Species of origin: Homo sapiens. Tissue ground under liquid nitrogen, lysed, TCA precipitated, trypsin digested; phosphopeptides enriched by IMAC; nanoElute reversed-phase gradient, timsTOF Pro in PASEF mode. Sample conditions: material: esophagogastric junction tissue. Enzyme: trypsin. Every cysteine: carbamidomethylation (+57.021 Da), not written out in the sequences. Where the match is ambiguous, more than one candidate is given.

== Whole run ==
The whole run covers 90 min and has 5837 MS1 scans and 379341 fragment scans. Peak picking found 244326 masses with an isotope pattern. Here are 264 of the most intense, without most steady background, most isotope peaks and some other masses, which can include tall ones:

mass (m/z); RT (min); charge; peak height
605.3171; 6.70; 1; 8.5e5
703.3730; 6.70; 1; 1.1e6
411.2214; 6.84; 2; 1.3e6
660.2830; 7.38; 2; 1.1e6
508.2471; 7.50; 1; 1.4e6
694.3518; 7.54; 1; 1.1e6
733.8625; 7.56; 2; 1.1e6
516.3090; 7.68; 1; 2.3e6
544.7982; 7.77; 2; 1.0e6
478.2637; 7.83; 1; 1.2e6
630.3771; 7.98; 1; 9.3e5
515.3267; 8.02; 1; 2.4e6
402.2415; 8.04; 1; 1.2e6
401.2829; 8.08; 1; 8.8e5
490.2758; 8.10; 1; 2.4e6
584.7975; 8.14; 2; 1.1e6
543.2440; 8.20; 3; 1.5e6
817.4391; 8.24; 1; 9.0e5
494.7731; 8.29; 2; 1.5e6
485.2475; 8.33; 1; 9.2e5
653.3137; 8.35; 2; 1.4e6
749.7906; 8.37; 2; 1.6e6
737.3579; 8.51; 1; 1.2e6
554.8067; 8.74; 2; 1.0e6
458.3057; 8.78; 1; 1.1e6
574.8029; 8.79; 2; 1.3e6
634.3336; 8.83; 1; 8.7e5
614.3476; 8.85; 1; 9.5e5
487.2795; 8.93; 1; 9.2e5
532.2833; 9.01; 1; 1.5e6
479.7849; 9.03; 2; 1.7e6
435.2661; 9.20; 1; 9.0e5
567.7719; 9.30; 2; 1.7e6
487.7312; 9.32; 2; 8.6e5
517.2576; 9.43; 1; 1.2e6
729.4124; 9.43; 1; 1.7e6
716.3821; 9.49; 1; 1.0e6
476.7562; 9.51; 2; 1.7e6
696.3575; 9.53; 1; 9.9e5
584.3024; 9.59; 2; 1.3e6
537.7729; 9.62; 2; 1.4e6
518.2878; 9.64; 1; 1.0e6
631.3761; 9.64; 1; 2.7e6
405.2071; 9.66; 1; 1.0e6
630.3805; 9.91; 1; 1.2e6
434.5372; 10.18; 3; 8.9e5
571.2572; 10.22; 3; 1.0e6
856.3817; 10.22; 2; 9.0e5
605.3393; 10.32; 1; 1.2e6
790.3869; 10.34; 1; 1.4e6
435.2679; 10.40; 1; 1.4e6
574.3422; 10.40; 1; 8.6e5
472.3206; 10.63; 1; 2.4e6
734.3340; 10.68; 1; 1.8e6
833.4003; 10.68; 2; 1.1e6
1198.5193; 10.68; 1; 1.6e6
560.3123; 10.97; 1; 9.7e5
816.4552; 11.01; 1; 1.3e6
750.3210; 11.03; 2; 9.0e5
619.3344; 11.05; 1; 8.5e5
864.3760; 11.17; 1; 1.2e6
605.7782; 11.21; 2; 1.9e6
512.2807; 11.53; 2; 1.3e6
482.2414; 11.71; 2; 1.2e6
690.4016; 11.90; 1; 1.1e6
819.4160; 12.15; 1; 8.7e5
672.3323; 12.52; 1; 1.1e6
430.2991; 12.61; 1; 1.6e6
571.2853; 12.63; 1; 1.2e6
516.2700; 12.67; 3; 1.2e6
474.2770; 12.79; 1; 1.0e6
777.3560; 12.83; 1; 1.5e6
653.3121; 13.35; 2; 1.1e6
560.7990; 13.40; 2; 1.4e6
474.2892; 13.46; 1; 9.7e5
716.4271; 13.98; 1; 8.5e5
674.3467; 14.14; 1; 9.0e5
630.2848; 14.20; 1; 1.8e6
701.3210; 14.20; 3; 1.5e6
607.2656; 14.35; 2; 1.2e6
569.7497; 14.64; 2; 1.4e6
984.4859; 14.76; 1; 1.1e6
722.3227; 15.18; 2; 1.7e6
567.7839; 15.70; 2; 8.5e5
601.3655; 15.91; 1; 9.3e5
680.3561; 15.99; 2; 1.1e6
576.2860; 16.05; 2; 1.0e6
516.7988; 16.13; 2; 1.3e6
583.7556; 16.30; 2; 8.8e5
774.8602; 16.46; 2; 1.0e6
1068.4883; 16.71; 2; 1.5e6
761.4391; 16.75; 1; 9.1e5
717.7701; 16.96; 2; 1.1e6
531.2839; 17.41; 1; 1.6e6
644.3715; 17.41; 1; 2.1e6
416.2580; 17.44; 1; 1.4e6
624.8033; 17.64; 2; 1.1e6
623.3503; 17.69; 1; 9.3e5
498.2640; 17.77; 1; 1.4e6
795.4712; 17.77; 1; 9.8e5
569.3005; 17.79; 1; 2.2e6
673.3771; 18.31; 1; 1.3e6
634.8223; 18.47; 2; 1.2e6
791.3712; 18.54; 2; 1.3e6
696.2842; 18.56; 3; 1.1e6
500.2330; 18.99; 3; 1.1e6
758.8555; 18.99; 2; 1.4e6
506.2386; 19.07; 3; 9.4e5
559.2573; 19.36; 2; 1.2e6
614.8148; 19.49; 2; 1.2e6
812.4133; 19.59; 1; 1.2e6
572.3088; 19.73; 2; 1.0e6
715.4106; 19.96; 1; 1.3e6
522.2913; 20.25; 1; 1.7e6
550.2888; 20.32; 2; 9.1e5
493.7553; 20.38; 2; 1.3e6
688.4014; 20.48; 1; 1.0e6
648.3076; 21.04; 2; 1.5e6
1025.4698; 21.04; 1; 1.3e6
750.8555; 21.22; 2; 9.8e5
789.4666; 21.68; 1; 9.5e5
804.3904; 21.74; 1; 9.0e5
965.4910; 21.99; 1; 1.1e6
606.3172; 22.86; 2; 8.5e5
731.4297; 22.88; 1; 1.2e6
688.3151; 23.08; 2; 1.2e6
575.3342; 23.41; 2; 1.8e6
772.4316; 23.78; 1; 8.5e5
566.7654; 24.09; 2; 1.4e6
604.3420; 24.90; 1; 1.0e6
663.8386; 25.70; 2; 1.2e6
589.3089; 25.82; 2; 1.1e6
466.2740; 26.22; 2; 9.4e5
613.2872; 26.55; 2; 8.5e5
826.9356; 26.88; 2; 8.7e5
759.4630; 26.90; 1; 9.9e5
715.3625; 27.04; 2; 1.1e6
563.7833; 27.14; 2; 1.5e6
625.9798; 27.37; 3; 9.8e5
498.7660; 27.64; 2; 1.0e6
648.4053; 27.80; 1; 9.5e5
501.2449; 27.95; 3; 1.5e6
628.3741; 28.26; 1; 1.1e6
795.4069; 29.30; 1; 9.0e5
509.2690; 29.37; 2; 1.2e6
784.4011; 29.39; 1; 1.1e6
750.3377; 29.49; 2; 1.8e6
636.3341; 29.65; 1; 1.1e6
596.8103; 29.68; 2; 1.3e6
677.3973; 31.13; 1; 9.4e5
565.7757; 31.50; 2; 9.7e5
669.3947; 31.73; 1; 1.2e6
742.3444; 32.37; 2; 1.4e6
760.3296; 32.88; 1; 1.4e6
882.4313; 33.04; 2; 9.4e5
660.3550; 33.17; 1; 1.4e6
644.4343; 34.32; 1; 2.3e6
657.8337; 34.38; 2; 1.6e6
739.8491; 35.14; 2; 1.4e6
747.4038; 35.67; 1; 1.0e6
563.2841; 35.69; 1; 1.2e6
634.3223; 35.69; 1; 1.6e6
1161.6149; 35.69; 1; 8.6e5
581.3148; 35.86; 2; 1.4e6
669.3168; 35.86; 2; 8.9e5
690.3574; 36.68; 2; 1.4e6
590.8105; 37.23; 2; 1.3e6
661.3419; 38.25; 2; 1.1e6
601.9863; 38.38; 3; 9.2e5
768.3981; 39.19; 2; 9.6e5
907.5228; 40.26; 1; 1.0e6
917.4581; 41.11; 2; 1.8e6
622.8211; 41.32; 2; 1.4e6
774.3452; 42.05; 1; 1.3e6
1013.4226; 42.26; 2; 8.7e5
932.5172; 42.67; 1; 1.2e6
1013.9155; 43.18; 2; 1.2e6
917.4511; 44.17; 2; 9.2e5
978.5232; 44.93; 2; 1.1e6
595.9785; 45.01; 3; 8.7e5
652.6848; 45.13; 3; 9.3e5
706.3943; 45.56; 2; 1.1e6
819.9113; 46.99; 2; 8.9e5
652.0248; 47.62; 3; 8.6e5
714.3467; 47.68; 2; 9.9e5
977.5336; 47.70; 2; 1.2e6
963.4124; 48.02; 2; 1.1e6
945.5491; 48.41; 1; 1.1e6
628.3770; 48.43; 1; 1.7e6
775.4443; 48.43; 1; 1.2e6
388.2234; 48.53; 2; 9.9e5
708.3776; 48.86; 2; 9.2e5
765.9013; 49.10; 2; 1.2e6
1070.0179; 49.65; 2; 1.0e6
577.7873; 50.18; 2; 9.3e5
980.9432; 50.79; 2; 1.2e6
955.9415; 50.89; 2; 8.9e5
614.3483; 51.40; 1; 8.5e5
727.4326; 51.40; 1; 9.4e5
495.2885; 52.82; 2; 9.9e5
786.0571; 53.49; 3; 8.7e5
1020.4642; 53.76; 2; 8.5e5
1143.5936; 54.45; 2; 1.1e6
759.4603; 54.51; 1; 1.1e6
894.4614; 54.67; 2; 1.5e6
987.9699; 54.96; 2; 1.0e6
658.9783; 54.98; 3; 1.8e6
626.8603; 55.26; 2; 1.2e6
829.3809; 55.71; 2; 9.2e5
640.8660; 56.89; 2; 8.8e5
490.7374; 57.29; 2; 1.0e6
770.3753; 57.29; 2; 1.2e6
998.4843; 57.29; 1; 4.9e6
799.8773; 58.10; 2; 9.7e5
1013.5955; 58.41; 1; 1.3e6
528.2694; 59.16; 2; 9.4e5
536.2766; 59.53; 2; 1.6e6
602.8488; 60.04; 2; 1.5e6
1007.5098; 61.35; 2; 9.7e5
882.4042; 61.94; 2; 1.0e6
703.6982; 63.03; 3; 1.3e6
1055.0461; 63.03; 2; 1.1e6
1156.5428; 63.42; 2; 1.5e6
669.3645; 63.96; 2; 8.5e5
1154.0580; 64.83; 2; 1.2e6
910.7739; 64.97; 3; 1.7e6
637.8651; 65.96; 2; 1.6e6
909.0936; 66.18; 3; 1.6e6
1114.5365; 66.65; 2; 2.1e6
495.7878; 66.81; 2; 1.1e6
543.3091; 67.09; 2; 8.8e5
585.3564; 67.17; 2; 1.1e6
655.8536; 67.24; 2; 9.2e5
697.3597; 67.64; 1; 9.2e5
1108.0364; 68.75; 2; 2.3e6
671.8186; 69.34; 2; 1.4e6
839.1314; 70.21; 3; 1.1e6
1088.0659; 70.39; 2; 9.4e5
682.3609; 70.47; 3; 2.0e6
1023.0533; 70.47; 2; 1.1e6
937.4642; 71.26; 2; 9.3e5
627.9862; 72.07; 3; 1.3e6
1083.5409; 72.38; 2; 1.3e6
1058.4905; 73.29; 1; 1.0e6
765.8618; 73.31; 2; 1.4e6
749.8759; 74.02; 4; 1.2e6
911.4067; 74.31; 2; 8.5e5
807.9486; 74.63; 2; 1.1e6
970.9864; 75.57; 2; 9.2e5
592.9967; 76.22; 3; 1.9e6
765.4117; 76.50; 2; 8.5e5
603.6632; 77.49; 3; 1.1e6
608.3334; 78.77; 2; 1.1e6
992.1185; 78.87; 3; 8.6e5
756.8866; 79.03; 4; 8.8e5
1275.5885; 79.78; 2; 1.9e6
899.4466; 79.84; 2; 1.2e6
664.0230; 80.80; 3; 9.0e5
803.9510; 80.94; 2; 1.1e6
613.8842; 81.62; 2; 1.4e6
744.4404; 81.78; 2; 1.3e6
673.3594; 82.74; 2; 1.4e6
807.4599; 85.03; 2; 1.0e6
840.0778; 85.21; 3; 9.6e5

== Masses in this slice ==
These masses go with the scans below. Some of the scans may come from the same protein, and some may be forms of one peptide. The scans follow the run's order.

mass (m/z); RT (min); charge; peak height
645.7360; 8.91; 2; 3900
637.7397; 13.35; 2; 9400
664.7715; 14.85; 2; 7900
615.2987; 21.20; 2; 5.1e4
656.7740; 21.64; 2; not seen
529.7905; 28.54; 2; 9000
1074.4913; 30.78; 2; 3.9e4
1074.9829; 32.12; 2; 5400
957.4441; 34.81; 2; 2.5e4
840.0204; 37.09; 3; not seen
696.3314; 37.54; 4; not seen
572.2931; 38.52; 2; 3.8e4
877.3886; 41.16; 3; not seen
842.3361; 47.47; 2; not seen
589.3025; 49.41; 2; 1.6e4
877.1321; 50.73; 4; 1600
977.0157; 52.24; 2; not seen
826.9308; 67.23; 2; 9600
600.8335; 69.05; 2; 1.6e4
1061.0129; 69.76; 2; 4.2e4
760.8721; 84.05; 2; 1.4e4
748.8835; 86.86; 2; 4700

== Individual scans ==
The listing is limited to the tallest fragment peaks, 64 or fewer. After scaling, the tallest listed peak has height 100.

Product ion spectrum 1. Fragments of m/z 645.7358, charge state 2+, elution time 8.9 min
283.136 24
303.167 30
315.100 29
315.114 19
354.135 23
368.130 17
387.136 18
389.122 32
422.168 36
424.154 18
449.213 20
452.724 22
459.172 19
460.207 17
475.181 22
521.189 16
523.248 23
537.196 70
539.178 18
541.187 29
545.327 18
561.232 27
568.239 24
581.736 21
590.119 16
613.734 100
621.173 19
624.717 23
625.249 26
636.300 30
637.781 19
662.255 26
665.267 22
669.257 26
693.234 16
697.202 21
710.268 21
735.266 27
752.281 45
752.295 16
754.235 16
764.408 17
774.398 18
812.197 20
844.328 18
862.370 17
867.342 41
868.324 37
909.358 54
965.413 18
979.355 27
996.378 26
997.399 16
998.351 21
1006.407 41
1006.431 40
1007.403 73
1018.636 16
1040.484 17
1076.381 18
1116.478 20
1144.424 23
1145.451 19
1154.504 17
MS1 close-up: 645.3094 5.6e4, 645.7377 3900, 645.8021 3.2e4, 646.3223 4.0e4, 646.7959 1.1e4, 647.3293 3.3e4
Peak identities: {"b3": 424.154, "b4-CH4SO": 475.181, "b4": 539.178, "y5": 665.267, "y6-NH3": 735.266, "y6": 752.295, "y7": 867.342, "y8-NH3": 979.355, "y8": 996.378}
ID: M[+15.9949]FEDSQDSCR
Conf.: 0.90
From: Nuclear autoantigen Sp-100 (SP100, P23497)

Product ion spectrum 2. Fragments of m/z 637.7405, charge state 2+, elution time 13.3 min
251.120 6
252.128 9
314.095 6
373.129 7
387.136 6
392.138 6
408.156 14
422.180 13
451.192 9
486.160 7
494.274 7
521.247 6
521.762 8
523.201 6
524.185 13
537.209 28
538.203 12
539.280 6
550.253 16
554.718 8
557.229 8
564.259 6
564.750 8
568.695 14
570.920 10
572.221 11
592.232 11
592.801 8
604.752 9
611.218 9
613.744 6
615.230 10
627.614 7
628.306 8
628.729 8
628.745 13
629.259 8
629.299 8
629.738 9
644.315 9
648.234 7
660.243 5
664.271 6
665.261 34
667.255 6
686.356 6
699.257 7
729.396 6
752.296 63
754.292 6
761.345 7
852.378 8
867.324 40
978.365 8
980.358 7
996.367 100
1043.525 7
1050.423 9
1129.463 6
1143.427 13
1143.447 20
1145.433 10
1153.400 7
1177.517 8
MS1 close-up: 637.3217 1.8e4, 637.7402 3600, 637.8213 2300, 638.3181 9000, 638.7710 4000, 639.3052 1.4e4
Relative to scan 1, this peptide measures about 15.99 Da lighter. The peaks in common include that scan's y5, y6, y7 and y8. Shifted by that mass: scan 1's b3 to 408.156.
Peak identities: {"a2": 251.120, "b3": 408.156, "y3": 422.180, "y4": 537.209, "y9^2": 572.221, "p-H2O^2": 628.729, "y5-NH3": 648.234, "y5": 665.261, "y6": 752.296, "y7": 867.324, "y8-H2O": 978.365, "y8": 996.367, "y9": 1143.447}
ID: MFEDSQDSCR
Conf.: 0.99
From: Nuclear autoantigen Sp-100 (SP100, P23497)

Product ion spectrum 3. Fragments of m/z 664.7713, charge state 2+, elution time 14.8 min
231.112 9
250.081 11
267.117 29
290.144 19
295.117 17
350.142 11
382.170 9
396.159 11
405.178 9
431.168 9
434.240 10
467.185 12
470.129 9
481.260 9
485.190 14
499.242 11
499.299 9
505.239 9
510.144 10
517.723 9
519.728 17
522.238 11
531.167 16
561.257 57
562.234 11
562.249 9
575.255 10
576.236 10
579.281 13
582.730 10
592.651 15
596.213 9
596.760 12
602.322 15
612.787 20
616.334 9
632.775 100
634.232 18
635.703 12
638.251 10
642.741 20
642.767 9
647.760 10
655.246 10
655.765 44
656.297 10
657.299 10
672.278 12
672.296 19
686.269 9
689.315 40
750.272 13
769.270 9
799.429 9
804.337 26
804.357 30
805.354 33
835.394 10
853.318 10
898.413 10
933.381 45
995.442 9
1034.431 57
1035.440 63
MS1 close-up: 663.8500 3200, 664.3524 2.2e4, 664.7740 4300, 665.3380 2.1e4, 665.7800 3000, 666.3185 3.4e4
Peak identities: {"b2-CH4SO": 231.112, "a2": 267.117, "y2": 290.144, "b2": 295.117, "b3": 396.159, "y3": 405.178, "y9^2": 517.723, "y5": 561.257, "p-CH4SO^2": 632.775, "p-H2O^2": 655.765, "y6-NH3": 672.296, "y6": 689.315, "b6-H2O": 750.272, "y7": 804.357, "y8": 933.381, "y9": 1034.431, "y9 13C": 1035.440}
ID: M[+15.9949]FTEDQGVDDR
Conf.: 0.99
From: Nuclear autoantigen Sp-100 (SP100, P23497)

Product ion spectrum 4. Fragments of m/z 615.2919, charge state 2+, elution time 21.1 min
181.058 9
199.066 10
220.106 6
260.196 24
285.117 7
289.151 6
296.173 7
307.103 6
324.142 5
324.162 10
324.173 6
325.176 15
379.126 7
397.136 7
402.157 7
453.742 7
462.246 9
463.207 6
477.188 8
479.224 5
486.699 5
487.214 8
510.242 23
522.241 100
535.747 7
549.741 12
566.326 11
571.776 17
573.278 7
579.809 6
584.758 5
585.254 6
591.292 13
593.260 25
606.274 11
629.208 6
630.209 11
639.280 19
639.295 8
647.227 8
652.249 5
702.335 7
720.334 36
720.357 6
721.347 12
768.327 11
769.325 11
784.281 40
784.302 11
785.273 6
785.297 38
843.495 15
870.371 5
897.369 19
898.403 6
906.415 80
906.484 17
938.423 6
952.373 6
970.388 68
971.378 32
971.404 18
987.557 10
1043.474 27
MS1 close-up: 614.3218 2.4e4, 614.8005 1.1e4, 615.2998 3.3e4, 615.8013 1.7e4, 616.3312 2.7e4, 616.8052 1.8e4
Peak identities: {"y2": 260.196, "a3": 296.173, "int HW": 324.142, "b3": 324.162, "b4": 510.242, "y8^2": 522.241, "y9^2": 571.776, "y5-H2O": 573.278, "y5": 591.292, "b5": 639.280, "y6-H2O": 702.335, "y6": 720.334, "b6": 768.327, "y7": 906.415, "b8-H2O": 952.373, "b8": 970.388, "y8": 1043.474}
ID: SVHWEESDIK
Conf.: 0.99
From: Transmembrane 9 superfamily member 4 (TM9SF4, Q92544)

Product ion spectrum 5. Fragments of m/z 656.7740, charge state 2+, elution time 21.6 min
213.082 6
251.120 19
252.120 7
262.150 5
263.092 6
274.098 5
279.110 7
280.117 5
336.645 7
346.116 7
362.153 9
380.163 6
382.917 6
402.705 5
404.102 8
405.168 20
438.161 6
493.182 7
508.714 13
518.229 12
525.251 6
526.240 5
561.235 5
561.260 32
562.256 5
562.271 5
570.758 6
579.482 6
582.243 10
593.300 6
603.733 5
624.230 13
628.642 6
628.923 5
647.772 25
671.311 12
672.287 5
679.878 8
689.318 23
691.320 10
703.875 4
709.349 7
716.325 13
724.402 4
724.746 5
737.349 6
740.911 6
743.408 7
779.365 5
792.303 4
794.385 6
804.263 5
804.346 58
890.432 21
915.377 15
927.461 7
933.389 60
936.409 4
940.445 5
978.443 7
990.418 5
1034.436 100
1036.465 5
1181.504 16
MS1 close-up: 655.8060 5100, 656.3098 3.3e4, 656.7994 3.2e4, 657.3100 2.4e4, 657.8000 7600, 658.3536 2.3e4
Against scan 3, the neutral mass is about 15.99 Da lighter. Shared peaks include that scan's y3, y5, y6, y7, y8 and y9. Moved by the same mass: that scan's b3 to 380.163.
Peak identities: {"a2": 251.120, "b3-H2O": 362.153, "b3": 380.163, "y3": 405.168, "y9-H2O^2": 508.714, "y5": 561.260, "b5": 624.230, "p-H2O^2": 647.772, "y6-H2O": 671.311, "y6-NH3": 672.287, "y6": 689.318, "y7": 804.346, "y8-H2O": 915.377, "y8": 933.389, "y9": 1034.436, "y10": 1181.504}
ID: MFTEDQGVDDR
Conf.: 0.99
From: Nuclear autoantigen Sp-100 (SP100, P23497)

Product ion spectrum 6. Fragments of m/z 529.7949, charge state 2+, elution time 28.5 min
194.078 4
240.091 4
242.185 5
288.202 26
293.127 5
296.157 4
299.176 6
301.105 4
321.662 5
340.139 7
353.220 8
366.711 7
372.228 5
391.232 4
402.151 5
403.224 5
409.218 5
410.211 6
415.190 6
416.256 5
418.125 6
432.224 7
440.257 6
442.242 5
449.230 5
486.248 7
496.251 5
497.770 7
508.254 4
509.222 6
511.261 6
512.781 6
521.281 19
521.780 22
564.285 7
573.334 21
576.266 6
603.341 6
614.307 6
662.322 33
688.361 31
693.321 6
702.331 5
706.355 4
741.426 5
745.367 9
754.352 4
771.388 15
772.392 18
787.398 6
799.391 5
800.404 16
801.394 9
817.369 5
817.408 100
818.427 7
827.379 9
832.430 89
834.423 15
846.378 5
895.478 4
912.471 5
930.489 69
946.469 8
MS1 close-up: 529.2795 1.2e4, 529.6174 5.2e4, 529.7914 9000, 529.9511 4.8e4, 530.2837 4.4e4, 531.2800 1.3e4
Peak identities: {"b2": 242.185, "y2": 288.202, "b3-H2O": 353.220, "y3": 403.224, "y4-H2O": 442.242, "b4": 486.248, "p-NH3^2": 521.281, "p-NH3^2 13C": 521.780, "y5": 573.334, "y6": 688.361, "b7-NH3": 754.352, "b7": 771.388, "y7-H2O": 799.391, "y7": 817.408, "y8-H2O": 912.471, "y8": 930.489}
ID: KLEDLGDLR
Conf.: 0.99
From: Protein Hook homolog 3 (HOOK3, Q86VS8)

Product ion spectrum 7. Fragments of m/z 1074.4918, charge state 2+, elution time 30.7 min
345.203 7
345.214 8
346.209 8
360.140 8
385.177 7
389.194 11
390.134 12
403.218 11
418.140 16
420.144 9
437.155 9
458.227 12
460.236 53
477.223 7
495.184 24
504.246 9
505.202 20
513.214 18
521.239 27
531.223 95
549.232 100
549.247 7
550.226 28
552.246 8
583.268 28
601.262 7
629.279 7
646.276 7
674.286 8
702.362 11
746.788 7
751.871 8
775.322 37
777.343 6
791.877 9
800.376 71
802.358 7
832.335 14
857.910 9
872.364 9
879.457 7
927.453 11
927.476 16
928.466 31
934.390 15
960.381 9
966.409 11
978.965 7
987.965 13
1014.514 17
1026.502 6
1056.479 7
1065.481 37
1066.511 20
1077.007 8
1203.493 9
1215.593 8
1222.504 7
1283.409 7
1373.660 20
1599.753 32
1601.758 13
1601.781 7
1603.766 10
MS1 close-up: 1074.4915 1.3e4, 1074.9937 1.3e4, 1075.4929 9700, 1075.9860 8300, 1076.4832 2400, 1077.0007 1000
Peak identities: {"y3": 345.214, "b4-H2O": 418.140, "y4": 460.236, "a5": 521.239, "b5-H2O": 531.223, "b5": 549.232, "int PQEID": 583.268, "b6": 646.276, "y6": 702.362, "b7": 775.322, "y15-NH3^2": 791.877, "y15^2": 800.376, "b8": 832.335, "y8": 927.476, "y18-NH3^2": 978.965, "y9": 1014.514, "p-H2O^2": 1065.481, "b12-H2O": 1203.493, "y11": 1215.593, "y13": 1373.660, "y15": 1599.753}
ID: SSCTLPEGTNSSPQEIDPTK
Conf.: 0.99
From: Transmembrane 9 superfamily member 4 (TM9SF4, Q92544)

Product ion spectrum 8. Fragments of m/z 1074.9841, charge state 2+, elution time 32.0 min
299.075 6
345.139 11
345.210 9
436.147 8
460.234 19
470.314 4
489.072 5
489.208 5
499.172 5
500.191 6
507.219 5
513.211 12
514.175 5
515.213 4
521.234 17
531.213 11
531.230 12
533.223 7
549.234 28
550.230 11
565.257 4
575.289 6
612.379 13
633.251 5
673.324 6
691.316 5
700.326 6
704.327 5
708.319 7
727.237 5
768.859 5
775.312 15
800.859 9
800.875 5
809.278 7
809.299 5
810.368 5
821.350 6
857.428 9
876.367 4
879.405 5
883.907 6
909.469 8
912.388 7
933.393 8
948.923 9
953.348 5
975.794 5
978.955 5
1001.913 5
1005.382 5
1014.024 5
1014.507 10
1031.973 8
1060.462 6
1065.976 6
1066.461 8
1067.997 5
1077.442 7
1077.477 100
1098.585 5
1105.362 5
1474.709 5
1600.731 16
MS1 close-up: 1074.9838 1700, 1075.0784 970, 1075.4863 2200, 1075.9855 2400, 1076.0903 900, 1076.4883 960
Compared with scan 7, the neutral mass is about 0.98 Da heavier. The peaks in common include that scan's b5, y3, y4 and y9. Moved by the same mass, divided by the ion's charge: scan 7's y15 to 1600.731, y15^2 to 800.875.
Peak identities: {"y3": 345.210, "b4": 436.147, "y4": 460.234, "a5": 521.234, "b5-H2O": 531.230, "b5": 549.234, "y15^2": 800.875, "y8-H2O": 909.469, "b9": 933.393, "y18-H2O^2": 978.955, "y9": 1014.507, "p-H2O^2": 1065.976, "p-NH3^2": 1066.461, "y15": 1600.731}
ID: SSCTLPEGTN[+0.9840]SSPQEIDPTK
Conf.: 0.80
From: Transmembrane 9 superfamily member 4 (TM9SF4, Q92544), if the peptide is right

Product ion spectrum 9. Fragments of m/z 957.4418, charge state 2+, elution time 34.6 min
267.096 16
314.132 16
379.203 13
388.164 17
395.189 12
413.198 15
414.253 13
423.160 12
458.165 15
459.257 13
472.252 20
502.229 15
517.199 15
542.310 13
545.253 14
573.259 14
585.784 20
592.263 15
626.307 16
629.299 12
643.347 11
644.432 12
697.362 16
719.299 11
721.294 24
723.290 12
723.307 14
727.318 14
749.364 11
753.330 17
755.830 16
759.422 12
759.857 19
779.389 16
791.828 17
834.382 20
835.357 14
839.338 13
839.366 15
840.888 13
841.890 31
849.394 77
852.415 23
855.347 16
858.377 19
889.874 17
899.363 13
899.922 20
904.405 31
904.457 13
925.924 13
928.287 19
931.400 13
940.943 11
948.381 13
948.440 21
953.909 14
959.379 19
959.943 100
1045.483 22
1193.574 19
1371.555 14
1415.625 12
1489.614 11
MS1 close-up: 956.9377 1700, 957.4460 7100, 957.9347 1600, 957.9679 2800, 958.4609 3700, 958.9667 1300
Peak identities: {"b3": 314.132, "b4-H2O": 395.189, "b4": 413.198, "y5": 592.263, "y6": 721.294, "y7": 834.382, "y15-NH3^2": 840.888, "y15^2": 849.394, "p-H2O^2": 948.440, "y9": 1045.483, "b11": 1193.574, "y12-NH3": 1371.555}
ID: SEPVINNDNPLESNDEK
Conf.: 0.90
From: Nuclear autoantigen Sp-100 (SP100, P23497)

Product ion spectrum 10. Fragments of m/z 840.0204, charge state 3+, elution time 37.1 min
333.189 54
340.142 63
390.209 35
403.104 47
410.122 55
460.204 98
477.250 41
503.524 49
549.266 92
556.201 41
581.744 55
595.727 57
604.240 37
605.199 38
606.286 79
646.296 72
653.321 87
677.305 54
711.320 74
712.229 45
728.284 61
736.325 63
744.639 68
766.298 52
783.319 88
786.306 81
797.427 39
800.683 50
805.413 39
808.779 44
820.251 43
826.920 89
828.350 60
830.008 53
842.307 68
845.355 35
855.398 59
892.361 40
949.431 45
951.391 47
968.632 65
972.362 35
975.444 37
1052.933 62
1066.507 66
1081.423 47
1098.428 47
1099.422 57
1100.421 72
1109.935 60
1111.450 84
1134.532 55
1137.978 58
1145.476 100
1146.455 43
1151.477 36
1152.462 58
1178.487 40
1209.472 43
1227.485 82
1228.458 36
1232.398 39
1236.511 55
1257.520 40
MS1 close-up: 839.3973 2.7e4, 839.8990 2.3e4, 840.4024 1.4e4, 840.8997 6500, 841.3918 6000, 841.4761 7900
Peak identities: {"y2": 333.189, "y3": 390.209, "y4": 477.250, "y5": 606.286, "b11^2": 646.296, "b15^2": 892.361, "y17^2": 1052.933, "y9-NH3": 1081.423, "y9": 1098.428, "y9 13C": 1099.422, "y9 13C2": 1100.421, "y19^2": 1145.476, "b10": 1178.487, "y10-H2O": 1209.472, "y10": 1227.485}
ID: DIANYNKEDDIEDTM[+15.9949]EESGWK
Conf.: 0.99
From: Transmembrane 9 superfamily member 4 (TM9SF4, Q92544)

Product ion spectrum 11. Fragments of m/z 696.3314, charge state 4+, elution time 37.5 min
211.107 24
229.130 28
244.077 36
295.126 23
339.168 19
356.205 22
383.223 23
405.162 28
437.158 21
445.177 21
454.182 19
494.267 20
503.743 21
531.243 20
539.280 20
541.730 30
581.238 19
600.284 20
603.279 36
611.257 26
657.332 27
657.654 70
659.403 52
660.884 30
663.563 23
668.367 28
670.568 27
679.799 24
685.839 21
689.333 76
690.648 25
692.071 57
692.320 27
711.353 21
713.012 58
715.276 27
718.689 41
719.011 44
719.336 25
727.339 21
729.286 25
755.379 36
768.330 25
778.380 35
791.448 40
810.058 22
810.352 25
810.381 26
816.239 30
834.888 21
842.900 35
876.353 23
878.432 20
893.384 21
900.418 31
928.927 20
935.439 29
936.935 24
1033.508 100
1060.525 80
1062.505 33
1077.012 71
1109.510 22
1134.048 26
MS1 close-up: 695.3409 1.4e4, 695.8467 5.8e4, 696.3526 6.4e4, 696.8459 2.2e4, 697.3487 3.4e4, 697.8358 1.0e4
Peak identities: {"b2-NH3": 211.107, "b3-H2O": 339.168, "y15^3": 600.284, "y18^3": 689.333, "p-NH3^4": 692.071, "p-NH3^4 13C": 692.320, "y6": 755.379, "y13^2": 778.380, "y14^2": 842.900, "y16^2": 935.439, "b17-H2O^2": 936.935, "y18^2": 1033.508, "y9": 1060.525, "y19^2": 1077.012}
ID: LNECISPVANEMNHLPAHSHDLQR
Conf.: 0.90
From: Nuclear autoantigen Sp-100 (SP100, P23497)

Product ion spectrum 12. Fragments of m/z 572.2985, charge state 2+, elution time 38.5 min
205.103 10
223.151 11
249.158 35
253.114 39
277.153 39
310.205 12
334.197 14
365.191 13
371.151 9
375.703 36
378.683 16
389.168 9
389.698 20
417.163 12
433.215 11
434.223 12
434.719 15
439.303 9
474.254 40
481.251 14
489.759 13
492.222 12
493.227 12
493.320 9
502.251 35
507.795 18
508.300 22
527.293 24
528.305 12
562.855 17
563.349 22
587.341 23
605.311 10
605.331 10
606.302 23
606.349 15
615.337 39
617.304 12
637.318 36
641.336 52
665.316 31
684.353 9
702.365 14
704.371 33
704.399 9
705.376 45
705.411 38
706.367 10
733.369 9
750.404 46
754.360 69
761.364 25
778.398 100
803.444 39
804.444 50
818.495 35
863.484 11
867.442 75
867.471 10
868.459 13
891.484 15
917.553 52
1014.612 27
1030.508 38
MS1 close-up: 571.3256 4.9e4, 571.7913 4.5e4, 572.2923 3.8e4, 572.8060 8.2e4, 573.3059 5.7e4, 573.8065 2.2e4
Peak identities: {"a2": 249.158, "y2": 253.114, "b2": 277.153, "int LHN": 365.191, "int HNH": 389.168, "b6^2": 389.698, "y7^2": 434.223, "b8-NH3^2": 481.251, "b8^2": 489.759, "int LHNH": 502.251, "b4": 527.293, "y5": 617.304, "b5": 641.336, "a6": 750.404, "y6": 754.360, "b6-NH3": 761.364, "b6": 778.398, "a7": 863.484, "y7": 867.442, "b7": 891.484, "y8": 1030.508}
ID: IYLHNHLSF
Conf.: 0.99
From: Transmembrane 9 superfamily member 4 (TM9SF4, Q92544)

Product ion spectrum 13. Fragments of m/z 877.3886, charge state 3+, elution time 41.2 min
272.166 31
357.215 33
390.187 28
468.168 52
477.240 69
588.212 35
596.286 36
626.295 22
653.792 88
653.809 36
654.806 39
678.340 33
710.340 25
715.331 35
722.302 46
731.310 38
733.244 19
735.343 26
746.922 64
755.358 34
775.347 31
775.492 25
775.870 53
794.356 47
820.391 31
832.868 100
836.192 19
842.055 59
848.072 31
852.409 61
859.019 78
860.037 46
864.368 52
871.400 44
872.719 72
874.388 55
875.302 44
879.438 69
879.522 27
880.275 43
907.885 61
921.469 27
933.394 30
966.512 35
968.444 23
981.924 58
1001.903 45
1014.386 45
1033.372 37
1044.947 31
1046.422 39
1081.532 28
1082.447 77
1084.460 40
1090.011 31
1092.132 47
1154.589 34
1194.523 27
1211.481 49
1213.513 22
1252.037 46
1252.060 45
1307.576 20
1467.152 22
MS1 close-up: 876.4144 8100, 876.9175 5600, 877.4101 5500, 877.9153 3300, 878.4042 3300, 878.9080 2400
Peak identities: {"b3": 357.215, "y4": 477.240, "b10^2": 596.286, "b11^2": 653.792, "b12^2": 710.340, "y6": 735.343, "p-H2O^3": 871.400, "b15-NH3^2": 874.388, "y17^2": 1044.947, "y9": 1082.447, "y10": 1211.481}
ID: KDIANYNKEDDIEDTMEESGWK
Conf.: 0.90
From: Transmembrane 9 superfamily member 4 (TM9SF4, Q92544)

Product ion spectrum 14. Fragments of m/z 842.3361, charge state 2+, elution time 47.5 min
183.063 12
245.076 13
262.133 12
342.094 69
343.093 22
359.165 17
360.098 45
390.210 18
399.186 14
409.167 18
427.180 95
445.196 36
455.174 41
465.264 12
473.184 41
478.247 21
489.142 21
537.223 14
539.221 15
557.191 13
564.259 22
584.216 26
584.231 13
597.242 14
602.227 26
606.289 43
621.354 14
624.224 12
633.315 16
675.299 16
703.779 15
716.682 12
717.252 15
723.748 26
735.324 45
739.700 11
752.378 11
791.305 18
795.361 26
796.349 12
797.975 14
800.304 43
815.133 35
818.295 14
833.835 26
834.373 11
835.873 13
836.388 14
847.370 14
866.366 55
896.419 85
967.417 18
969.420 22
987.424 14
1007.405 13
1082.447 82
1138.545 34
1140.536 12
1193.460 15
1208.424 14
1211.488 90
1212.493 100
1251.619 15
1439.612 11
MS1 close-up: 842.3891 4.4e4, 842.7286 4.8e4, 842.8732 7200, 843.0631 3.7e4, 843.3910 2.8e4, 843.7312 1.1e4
Peak identities: {"b2": 245.076, "b3-H2O": 342.094, "b3": 360.098, "y3": 390.210, "b4-H2O": 455.174, "b4": 473.184, "b5-H2O": 584.216, "y10-H2O^2": 597.242, "b5": 602.227, "y5": 606.289, "b6": 717.252, "y6": 735.324, "b7-H2O": 800.304, "b7": 818.295, "p-NH3^2": 833.835, "y7": 866.366, "y8": 967.417, "y9": 1082.447, "y10-H2O": 1193.460, "y10": 1211.488, "y10 13C": 1212.493, "y12": 1439.612}
ID: EDDIEDTMEESGWK
Conf.: 0.99
From: Transmembrane 9 superfamily member 4 (TM9SF4, Q92544)

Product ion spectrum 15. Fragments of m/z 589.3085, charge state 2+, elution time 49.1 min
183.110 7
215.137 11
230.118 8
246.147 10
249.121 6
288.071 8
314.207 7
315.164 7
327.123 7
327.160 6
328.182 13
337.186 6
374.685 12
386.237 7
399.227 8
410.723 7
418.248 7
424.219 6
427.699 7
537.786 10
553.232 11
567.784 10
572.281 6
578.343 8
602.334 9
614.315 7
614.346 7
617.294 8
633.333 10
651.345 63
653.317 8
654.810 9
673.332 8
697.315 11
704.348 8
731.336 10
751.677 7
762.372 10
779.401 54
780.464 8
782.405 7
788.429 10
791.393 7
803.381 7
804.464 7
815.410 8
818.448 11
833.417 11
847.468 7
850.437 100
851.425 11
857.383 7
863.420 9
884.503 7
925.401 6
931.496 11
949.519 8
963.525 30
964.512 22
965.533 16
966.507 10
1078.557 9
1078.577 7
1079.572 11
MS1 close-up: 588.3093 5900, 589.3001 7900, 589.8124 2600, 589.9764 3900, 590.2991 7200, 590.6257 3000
Peak identities: {"b3": 328.182, "b4": 399.227, "y3-NH3": 418.248, "b6": 614.315, "y5-H2O": 633.333, "y5": 651.345, "y6-NH3": 762.372, "y6": 779.401, "y7-NH3": 833.417, "y7": 850.437, "y8": 963.525, "y9": 1078.557}
ID: VDIAQSELFR
Conf.: 0.99
From: Transient receptor potential cation channel subfamily M member 4 (TRPM4, Q8TD43)

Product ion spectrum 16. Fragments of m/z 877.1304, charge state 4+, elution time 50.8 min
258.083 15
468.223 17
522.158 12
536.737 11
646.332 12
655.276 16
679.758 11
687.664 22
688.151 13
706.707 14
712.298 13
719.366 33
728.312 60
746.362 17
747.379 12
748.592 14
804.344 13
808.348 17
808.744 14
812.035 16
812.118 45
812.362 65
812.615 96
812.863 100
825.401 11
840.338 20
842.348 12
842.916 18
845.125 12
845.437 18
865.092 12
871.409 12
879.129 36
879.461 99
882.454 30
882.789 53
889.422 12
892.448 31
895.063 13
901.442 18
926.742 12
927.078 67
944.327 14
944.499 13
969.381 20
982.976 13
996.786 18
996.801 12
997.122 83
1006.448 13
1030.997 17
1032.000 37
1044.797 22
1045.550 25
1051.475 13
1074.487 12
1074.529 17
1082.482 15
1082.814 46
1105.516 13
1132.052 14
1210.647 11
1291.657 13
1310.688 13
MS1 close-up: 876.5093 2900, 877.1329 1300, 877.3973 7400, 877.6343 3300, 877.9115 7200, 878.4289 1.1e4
Peak identities: {"y18^3": 687.664, "b6": 728.312, "y28^4": 812.118, "y28^4 13C": 812.362, "y28^4 13C2": 812.615, "y28^4 13C3": 812.863, "y24^3": 926.742, "y26^3": 996.786, "y18^2": 1030.997, "y28^3": 1082.482, "y28^3 13C": 1082.814}
ID: EMPCPLPCDEESPEAELHNHGIQINSCSVR
Conf.: 0.60
From: Nuclear autoantigen Sp-100 (SP100, P23497), if the peptide is right

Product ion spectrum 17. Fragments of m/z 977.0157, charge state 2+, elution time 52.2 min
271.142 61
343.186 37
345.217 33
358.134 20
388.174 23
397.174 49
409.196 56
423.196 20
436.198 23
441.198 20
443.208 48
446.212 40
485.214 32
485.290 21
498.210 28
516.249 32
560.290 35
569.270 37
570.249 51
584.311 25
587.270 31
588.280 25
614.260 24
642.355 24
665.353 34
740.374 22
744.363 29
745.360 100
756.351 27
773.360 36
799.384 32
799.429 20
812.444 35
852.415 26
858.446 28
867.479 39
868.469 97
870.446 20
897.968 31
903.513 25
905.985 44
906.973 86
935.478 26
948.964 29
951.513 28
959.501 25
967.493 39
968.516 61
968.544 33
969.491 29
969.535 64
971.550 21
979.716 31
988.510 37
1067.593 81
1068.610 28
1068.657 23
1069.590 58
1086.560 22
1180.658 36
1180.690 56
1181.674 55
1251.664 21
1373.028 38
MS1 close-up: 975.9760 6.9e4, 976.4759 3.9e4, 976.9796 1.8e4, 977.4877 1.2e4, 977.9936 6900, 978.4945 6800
Peak identities: {"b3": 271.142, "y5-H2O": 485.290, "b6": 516.249, "b7-H2O": 569.270, "b7-NH3": 570.249, "b7": 587.270, "a8": 745.360, "b8": 773.360, "y9": 867.479, "y18^2": 905.985, "y10-NH3": 951.513, "b10-H2O": 967.493, "y10": 968.516, "y11": 1067.593, "b11": 1086.560, "y12": 1180.690}
ID: AAQSTGAWIVTGGLHTGIGR
Conf.: 0.90
From: Transient receptor potential cation channel subfamily M member 4 (TRPM4, Q8TD43)

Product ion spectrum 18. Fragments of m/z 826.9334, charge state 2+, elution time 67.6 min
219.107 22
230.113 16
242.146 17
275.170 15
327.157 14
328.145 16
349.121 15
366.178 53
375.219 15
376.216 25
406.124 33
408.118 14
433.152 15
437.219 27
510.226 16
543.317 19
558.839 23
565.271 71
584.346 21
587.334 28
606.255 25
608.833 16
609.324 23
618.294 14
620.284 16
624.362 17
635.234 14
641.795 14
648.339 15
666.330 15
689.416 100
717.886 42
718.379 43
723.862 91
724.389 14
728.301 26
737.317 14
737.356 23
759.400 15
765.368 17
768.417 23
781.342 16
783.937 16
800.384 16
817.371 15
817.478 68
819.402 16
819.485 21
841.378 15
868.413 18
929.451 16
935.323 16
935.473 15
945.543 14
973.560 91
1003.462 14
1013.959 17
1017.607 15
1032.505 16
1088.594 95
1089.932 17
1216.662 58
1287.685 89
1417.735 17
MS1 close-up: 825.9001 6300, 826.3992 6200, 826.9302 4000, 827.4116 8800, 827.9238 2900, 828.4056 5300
Peak identities: {"int TQ": 230.113, "y2": 275.170, "b3": 366.178, "y3": 376.216, "b4": 437.219, "b5": 565.271, "y11^2": 608.833, "y6": 689.416, "y13^2": 717.886, "b7": 737.317, "y7": 817.478, "y9": 973.560, "y10": 1088.594, "y11": 1216.662, "y12": 1287.685, "y13-NH3": 1417.735}
ID: AFFAQDGVQSLLTQK
Conf.: 0.99
From: Transient receptor potential cation channel subfamily M member 4 (TRPM4, Q8TD43)

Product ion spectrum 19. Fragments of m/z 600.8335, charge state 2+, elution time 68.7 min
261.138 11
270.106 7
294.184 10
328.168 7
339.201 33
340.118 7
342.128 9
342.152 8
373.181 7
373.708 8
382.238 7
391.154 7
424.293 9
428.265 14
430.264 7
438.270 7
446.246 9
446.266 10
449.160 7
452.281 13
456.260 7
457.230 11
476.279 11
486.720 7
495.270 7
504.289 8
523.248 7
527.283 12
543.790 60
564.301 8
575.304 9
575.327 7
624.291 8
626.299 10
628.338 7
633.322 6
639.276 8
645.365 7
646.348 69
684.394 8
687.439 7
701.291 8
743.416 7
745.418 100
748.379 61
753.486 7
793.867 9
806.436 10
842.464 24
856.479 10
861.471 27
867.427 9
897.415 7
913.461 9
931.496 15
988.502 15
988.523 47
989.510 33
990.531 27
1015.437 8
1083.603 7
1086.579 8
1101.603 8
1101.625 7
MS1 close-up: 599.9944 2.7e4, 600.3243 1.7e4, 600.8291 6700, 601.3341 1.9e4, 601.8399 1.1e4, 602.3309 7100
Peak identities: {"y4-H2O": 428.265, "y4": 446.266, "b4": 456.260, "y5": 575.304, "y6-H2O": 628.338, "y6": 646.348, "y7": 745.418, "y8": 931.496, "y9": 988.523, "y10-H2O": 1083.603, "y10": 1101.603}
ID: VLGWVAEALSR
Conf.: 0.99
From: Transient receptor potential cation channel subfamily M member 4 (TRPM4, Q8TD43)

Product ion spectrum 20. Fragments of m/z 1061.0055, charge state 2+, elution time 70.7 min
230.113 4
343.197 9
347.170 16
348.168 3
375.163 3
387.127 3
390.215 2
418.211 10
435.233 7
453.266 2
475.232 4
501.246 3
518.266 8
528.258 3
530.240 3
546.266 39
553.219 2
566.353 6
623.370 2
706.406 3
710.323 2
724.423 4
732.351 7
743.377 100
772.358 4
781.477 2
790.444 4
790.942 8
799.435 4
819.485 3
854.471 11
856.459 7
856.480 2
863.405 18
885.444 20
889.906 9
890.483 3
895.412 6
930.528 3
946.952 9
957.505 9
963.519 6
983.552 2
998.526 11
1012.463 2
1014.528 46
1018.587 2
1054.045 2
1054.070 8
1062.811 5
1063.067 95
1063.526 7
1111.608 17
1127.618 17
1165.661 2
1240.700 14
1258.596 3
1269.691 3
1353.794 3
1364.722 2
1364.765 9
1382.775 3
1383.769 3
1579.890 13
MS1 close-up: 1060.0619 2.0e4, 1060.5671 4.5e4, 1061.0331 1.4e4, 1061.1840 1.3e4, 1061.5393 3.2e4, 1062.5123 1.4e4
Peak identities: {"b2": 230.113, "b3": 343.197, "b6": 732.351, "y7": 863.405, "y14^2": 889.906, "b7": 895.412, "y9": 1063.526, "b10": 1258.596}
ID: TQLPYEYYSLPFCQPSK
Conf.: 0.90
From: Transmembrane 9 superfamily member 4 (TM9SF4, Q92544)

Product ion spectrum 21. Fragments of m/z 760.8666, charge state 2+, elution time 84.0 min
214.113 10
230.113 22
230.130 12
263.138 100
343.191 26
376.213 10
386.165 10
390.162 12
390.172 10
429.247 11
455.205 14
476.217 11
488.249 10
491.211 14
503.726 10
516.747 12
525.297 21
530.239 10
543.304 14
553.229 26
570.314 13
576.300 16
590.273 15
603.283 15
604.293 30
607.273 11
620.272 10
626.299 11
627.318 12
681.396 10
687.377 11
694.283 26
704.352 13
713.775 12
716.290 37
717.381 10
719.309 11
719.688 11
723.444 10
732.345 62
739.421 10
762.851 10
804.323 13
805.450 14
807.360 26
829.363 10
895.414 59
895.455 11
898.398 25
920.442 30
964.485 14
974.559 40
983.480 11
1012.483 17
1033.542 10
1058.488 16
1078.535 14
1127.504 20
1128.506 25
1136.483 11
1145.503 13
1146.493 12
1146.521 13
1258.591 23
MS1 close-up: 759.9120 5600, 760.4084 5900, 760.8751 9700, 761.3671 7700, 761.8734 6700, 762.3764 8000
Relative to scan 20, this peptide measures about 600.28 Da lighter. Shared peaks include scan 20's b2, b3, b6, b7 and b10.
Peak identities: {"b2": 230.113, "y2": 263.138, "b3": 343.191, "y3": 376.213, "int PYE": 390.162, "int PYEY": 553.229, "a6": 704.352, "int PYEYY": 716.290, "b6": 732.345, "b7": 895.414, "b8": 1058.488, "b9-H2O": 1127.504, "b9-NH3": 1128.506, "b9": 1145.503, "b10": 1258.591}
ID: TQLPYEYYSLPF
Conf.: 0.99
From: Transmembrane 9 superfamily member 4 (TM9SF4, Q92544)

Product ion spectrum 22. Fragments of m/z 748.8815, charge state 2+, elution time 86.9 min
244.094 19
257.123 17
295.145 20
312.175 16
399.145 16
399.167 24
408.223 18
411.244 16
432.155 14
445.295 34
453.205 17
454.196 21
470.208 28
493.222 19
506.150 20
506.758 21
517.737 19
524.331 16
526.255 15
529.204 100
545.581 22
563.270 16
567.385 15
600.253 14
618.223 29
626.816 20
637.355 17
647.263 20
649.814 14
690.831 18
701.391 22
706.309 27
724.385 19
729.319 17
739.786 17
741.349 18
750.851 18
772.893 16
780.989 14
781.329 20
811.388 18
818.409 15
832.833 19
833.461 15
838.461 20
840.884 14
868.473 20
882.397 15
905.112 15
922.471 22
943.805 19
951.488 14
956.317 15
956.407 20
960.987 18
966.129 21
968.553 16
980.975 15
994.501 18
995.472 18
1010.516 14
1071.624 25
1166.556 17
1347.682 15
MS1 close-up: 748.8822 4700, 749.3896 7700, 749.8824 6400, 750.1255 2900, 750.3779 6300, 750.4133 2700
Peak identities: {"b3": 244.094, "y4": 445.295, "b6": 529.204, "y9": 968.553, "b14-H2O": 1347.682}
ID: GADPGMPEPTVLSLL
Conf.: 0.30
From: Mitochondrial import receptor subunit TOM7 homolog (TOMM7, Q9P0U1), if the peptide is right

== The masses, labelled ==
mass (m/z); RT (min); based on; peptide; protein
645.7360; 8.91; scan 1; M[+15.9949]FEDSQDSCR; SP100
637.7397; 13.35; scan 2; MFEDSQDSCR; SP100
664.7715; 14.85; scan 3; M[+15.9949]FTEDQGVDDR; SP100
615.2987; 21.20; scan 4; SVHWEESDIK; TM9SF4
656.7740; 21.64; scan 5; MFTEDQGVDDR; SP100
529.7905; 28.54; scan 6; KLEDLGDLR; HOOK3
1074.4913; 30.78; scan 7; SSCTLPEGTNSSPQEIDPTK; TM9SF4
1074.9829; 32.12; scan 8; SSCTLPEGTN[+0.9840]SSPQEIDPTK (uncertain); TM9SF4, if the peptide is right
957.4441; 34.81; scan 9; SEPVINNDNPLESNDEK; SP100
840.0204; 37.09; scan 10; DIANYNKEDDIEDTM[+15.9949]EESGWK; TM9SF4
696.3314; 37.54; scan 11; LNECISPVANEMNHLPAHSHDLQR; SP100
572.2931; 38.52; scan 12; IYLHNHLSF; TM9SF4
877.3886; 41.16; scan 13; KDIANYNKEDDIEDTMEESGWK; TM9SF4
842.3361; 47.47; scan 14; EDDIEDTMEESGWK; TM9SF4
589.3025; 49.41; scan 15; VDIAQSELFR; TRPM4
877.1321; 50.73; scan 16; EMPCPLPCDEESPEAELHNHGIQINSCSVR (uncertain); SP100, if the peptide is right
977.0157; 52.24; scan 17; AAQSTGAWIVTGGLHTGIGR; TRPM4
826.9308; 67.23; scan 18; AFFAQDGVQSLLTQK; TRPM4
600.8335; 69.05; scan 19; VLGWVAEALSR; TRPM4
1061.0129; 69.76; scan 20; TQLPYEYYSLPFCQPSK; TM9SF4
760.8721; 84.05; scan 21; TQLPYEYYSLPF; TM9SF4
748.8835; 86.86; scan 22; GADPGMPEPTVLSLL (only a guess); TOMM7, if the peptide is right

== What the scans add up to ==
- Scans 1, 2, 3, 5, 9 and 11: 4 peptides of Nuclear autoantigen Sp-100 (SP100, P23497). These scans cover residues 13-47, 88-97 and 350-366 of its 879 residues. Scan 16 may belong here too.
- Scans 4, 7, 10, 12, 13, 14, 20 and 21: 8 peptides of Transmembrane 9 superfamily member 4 (TM9SF4, Q92544). These scans cover residues 52-68, 177-185, 225-244, 253-262 and 307-328 of its 642 residues. Scan 8 may belong here too.
- Scans 15, 17, 18 and 19: 4 peptides of Transient receptor potential cation channel subfamily M member 4 (TRPM4, Q8TD43). These scans cover residues 145-164, 406-415, 665-679 and 1185-1195 of its 1214 residues.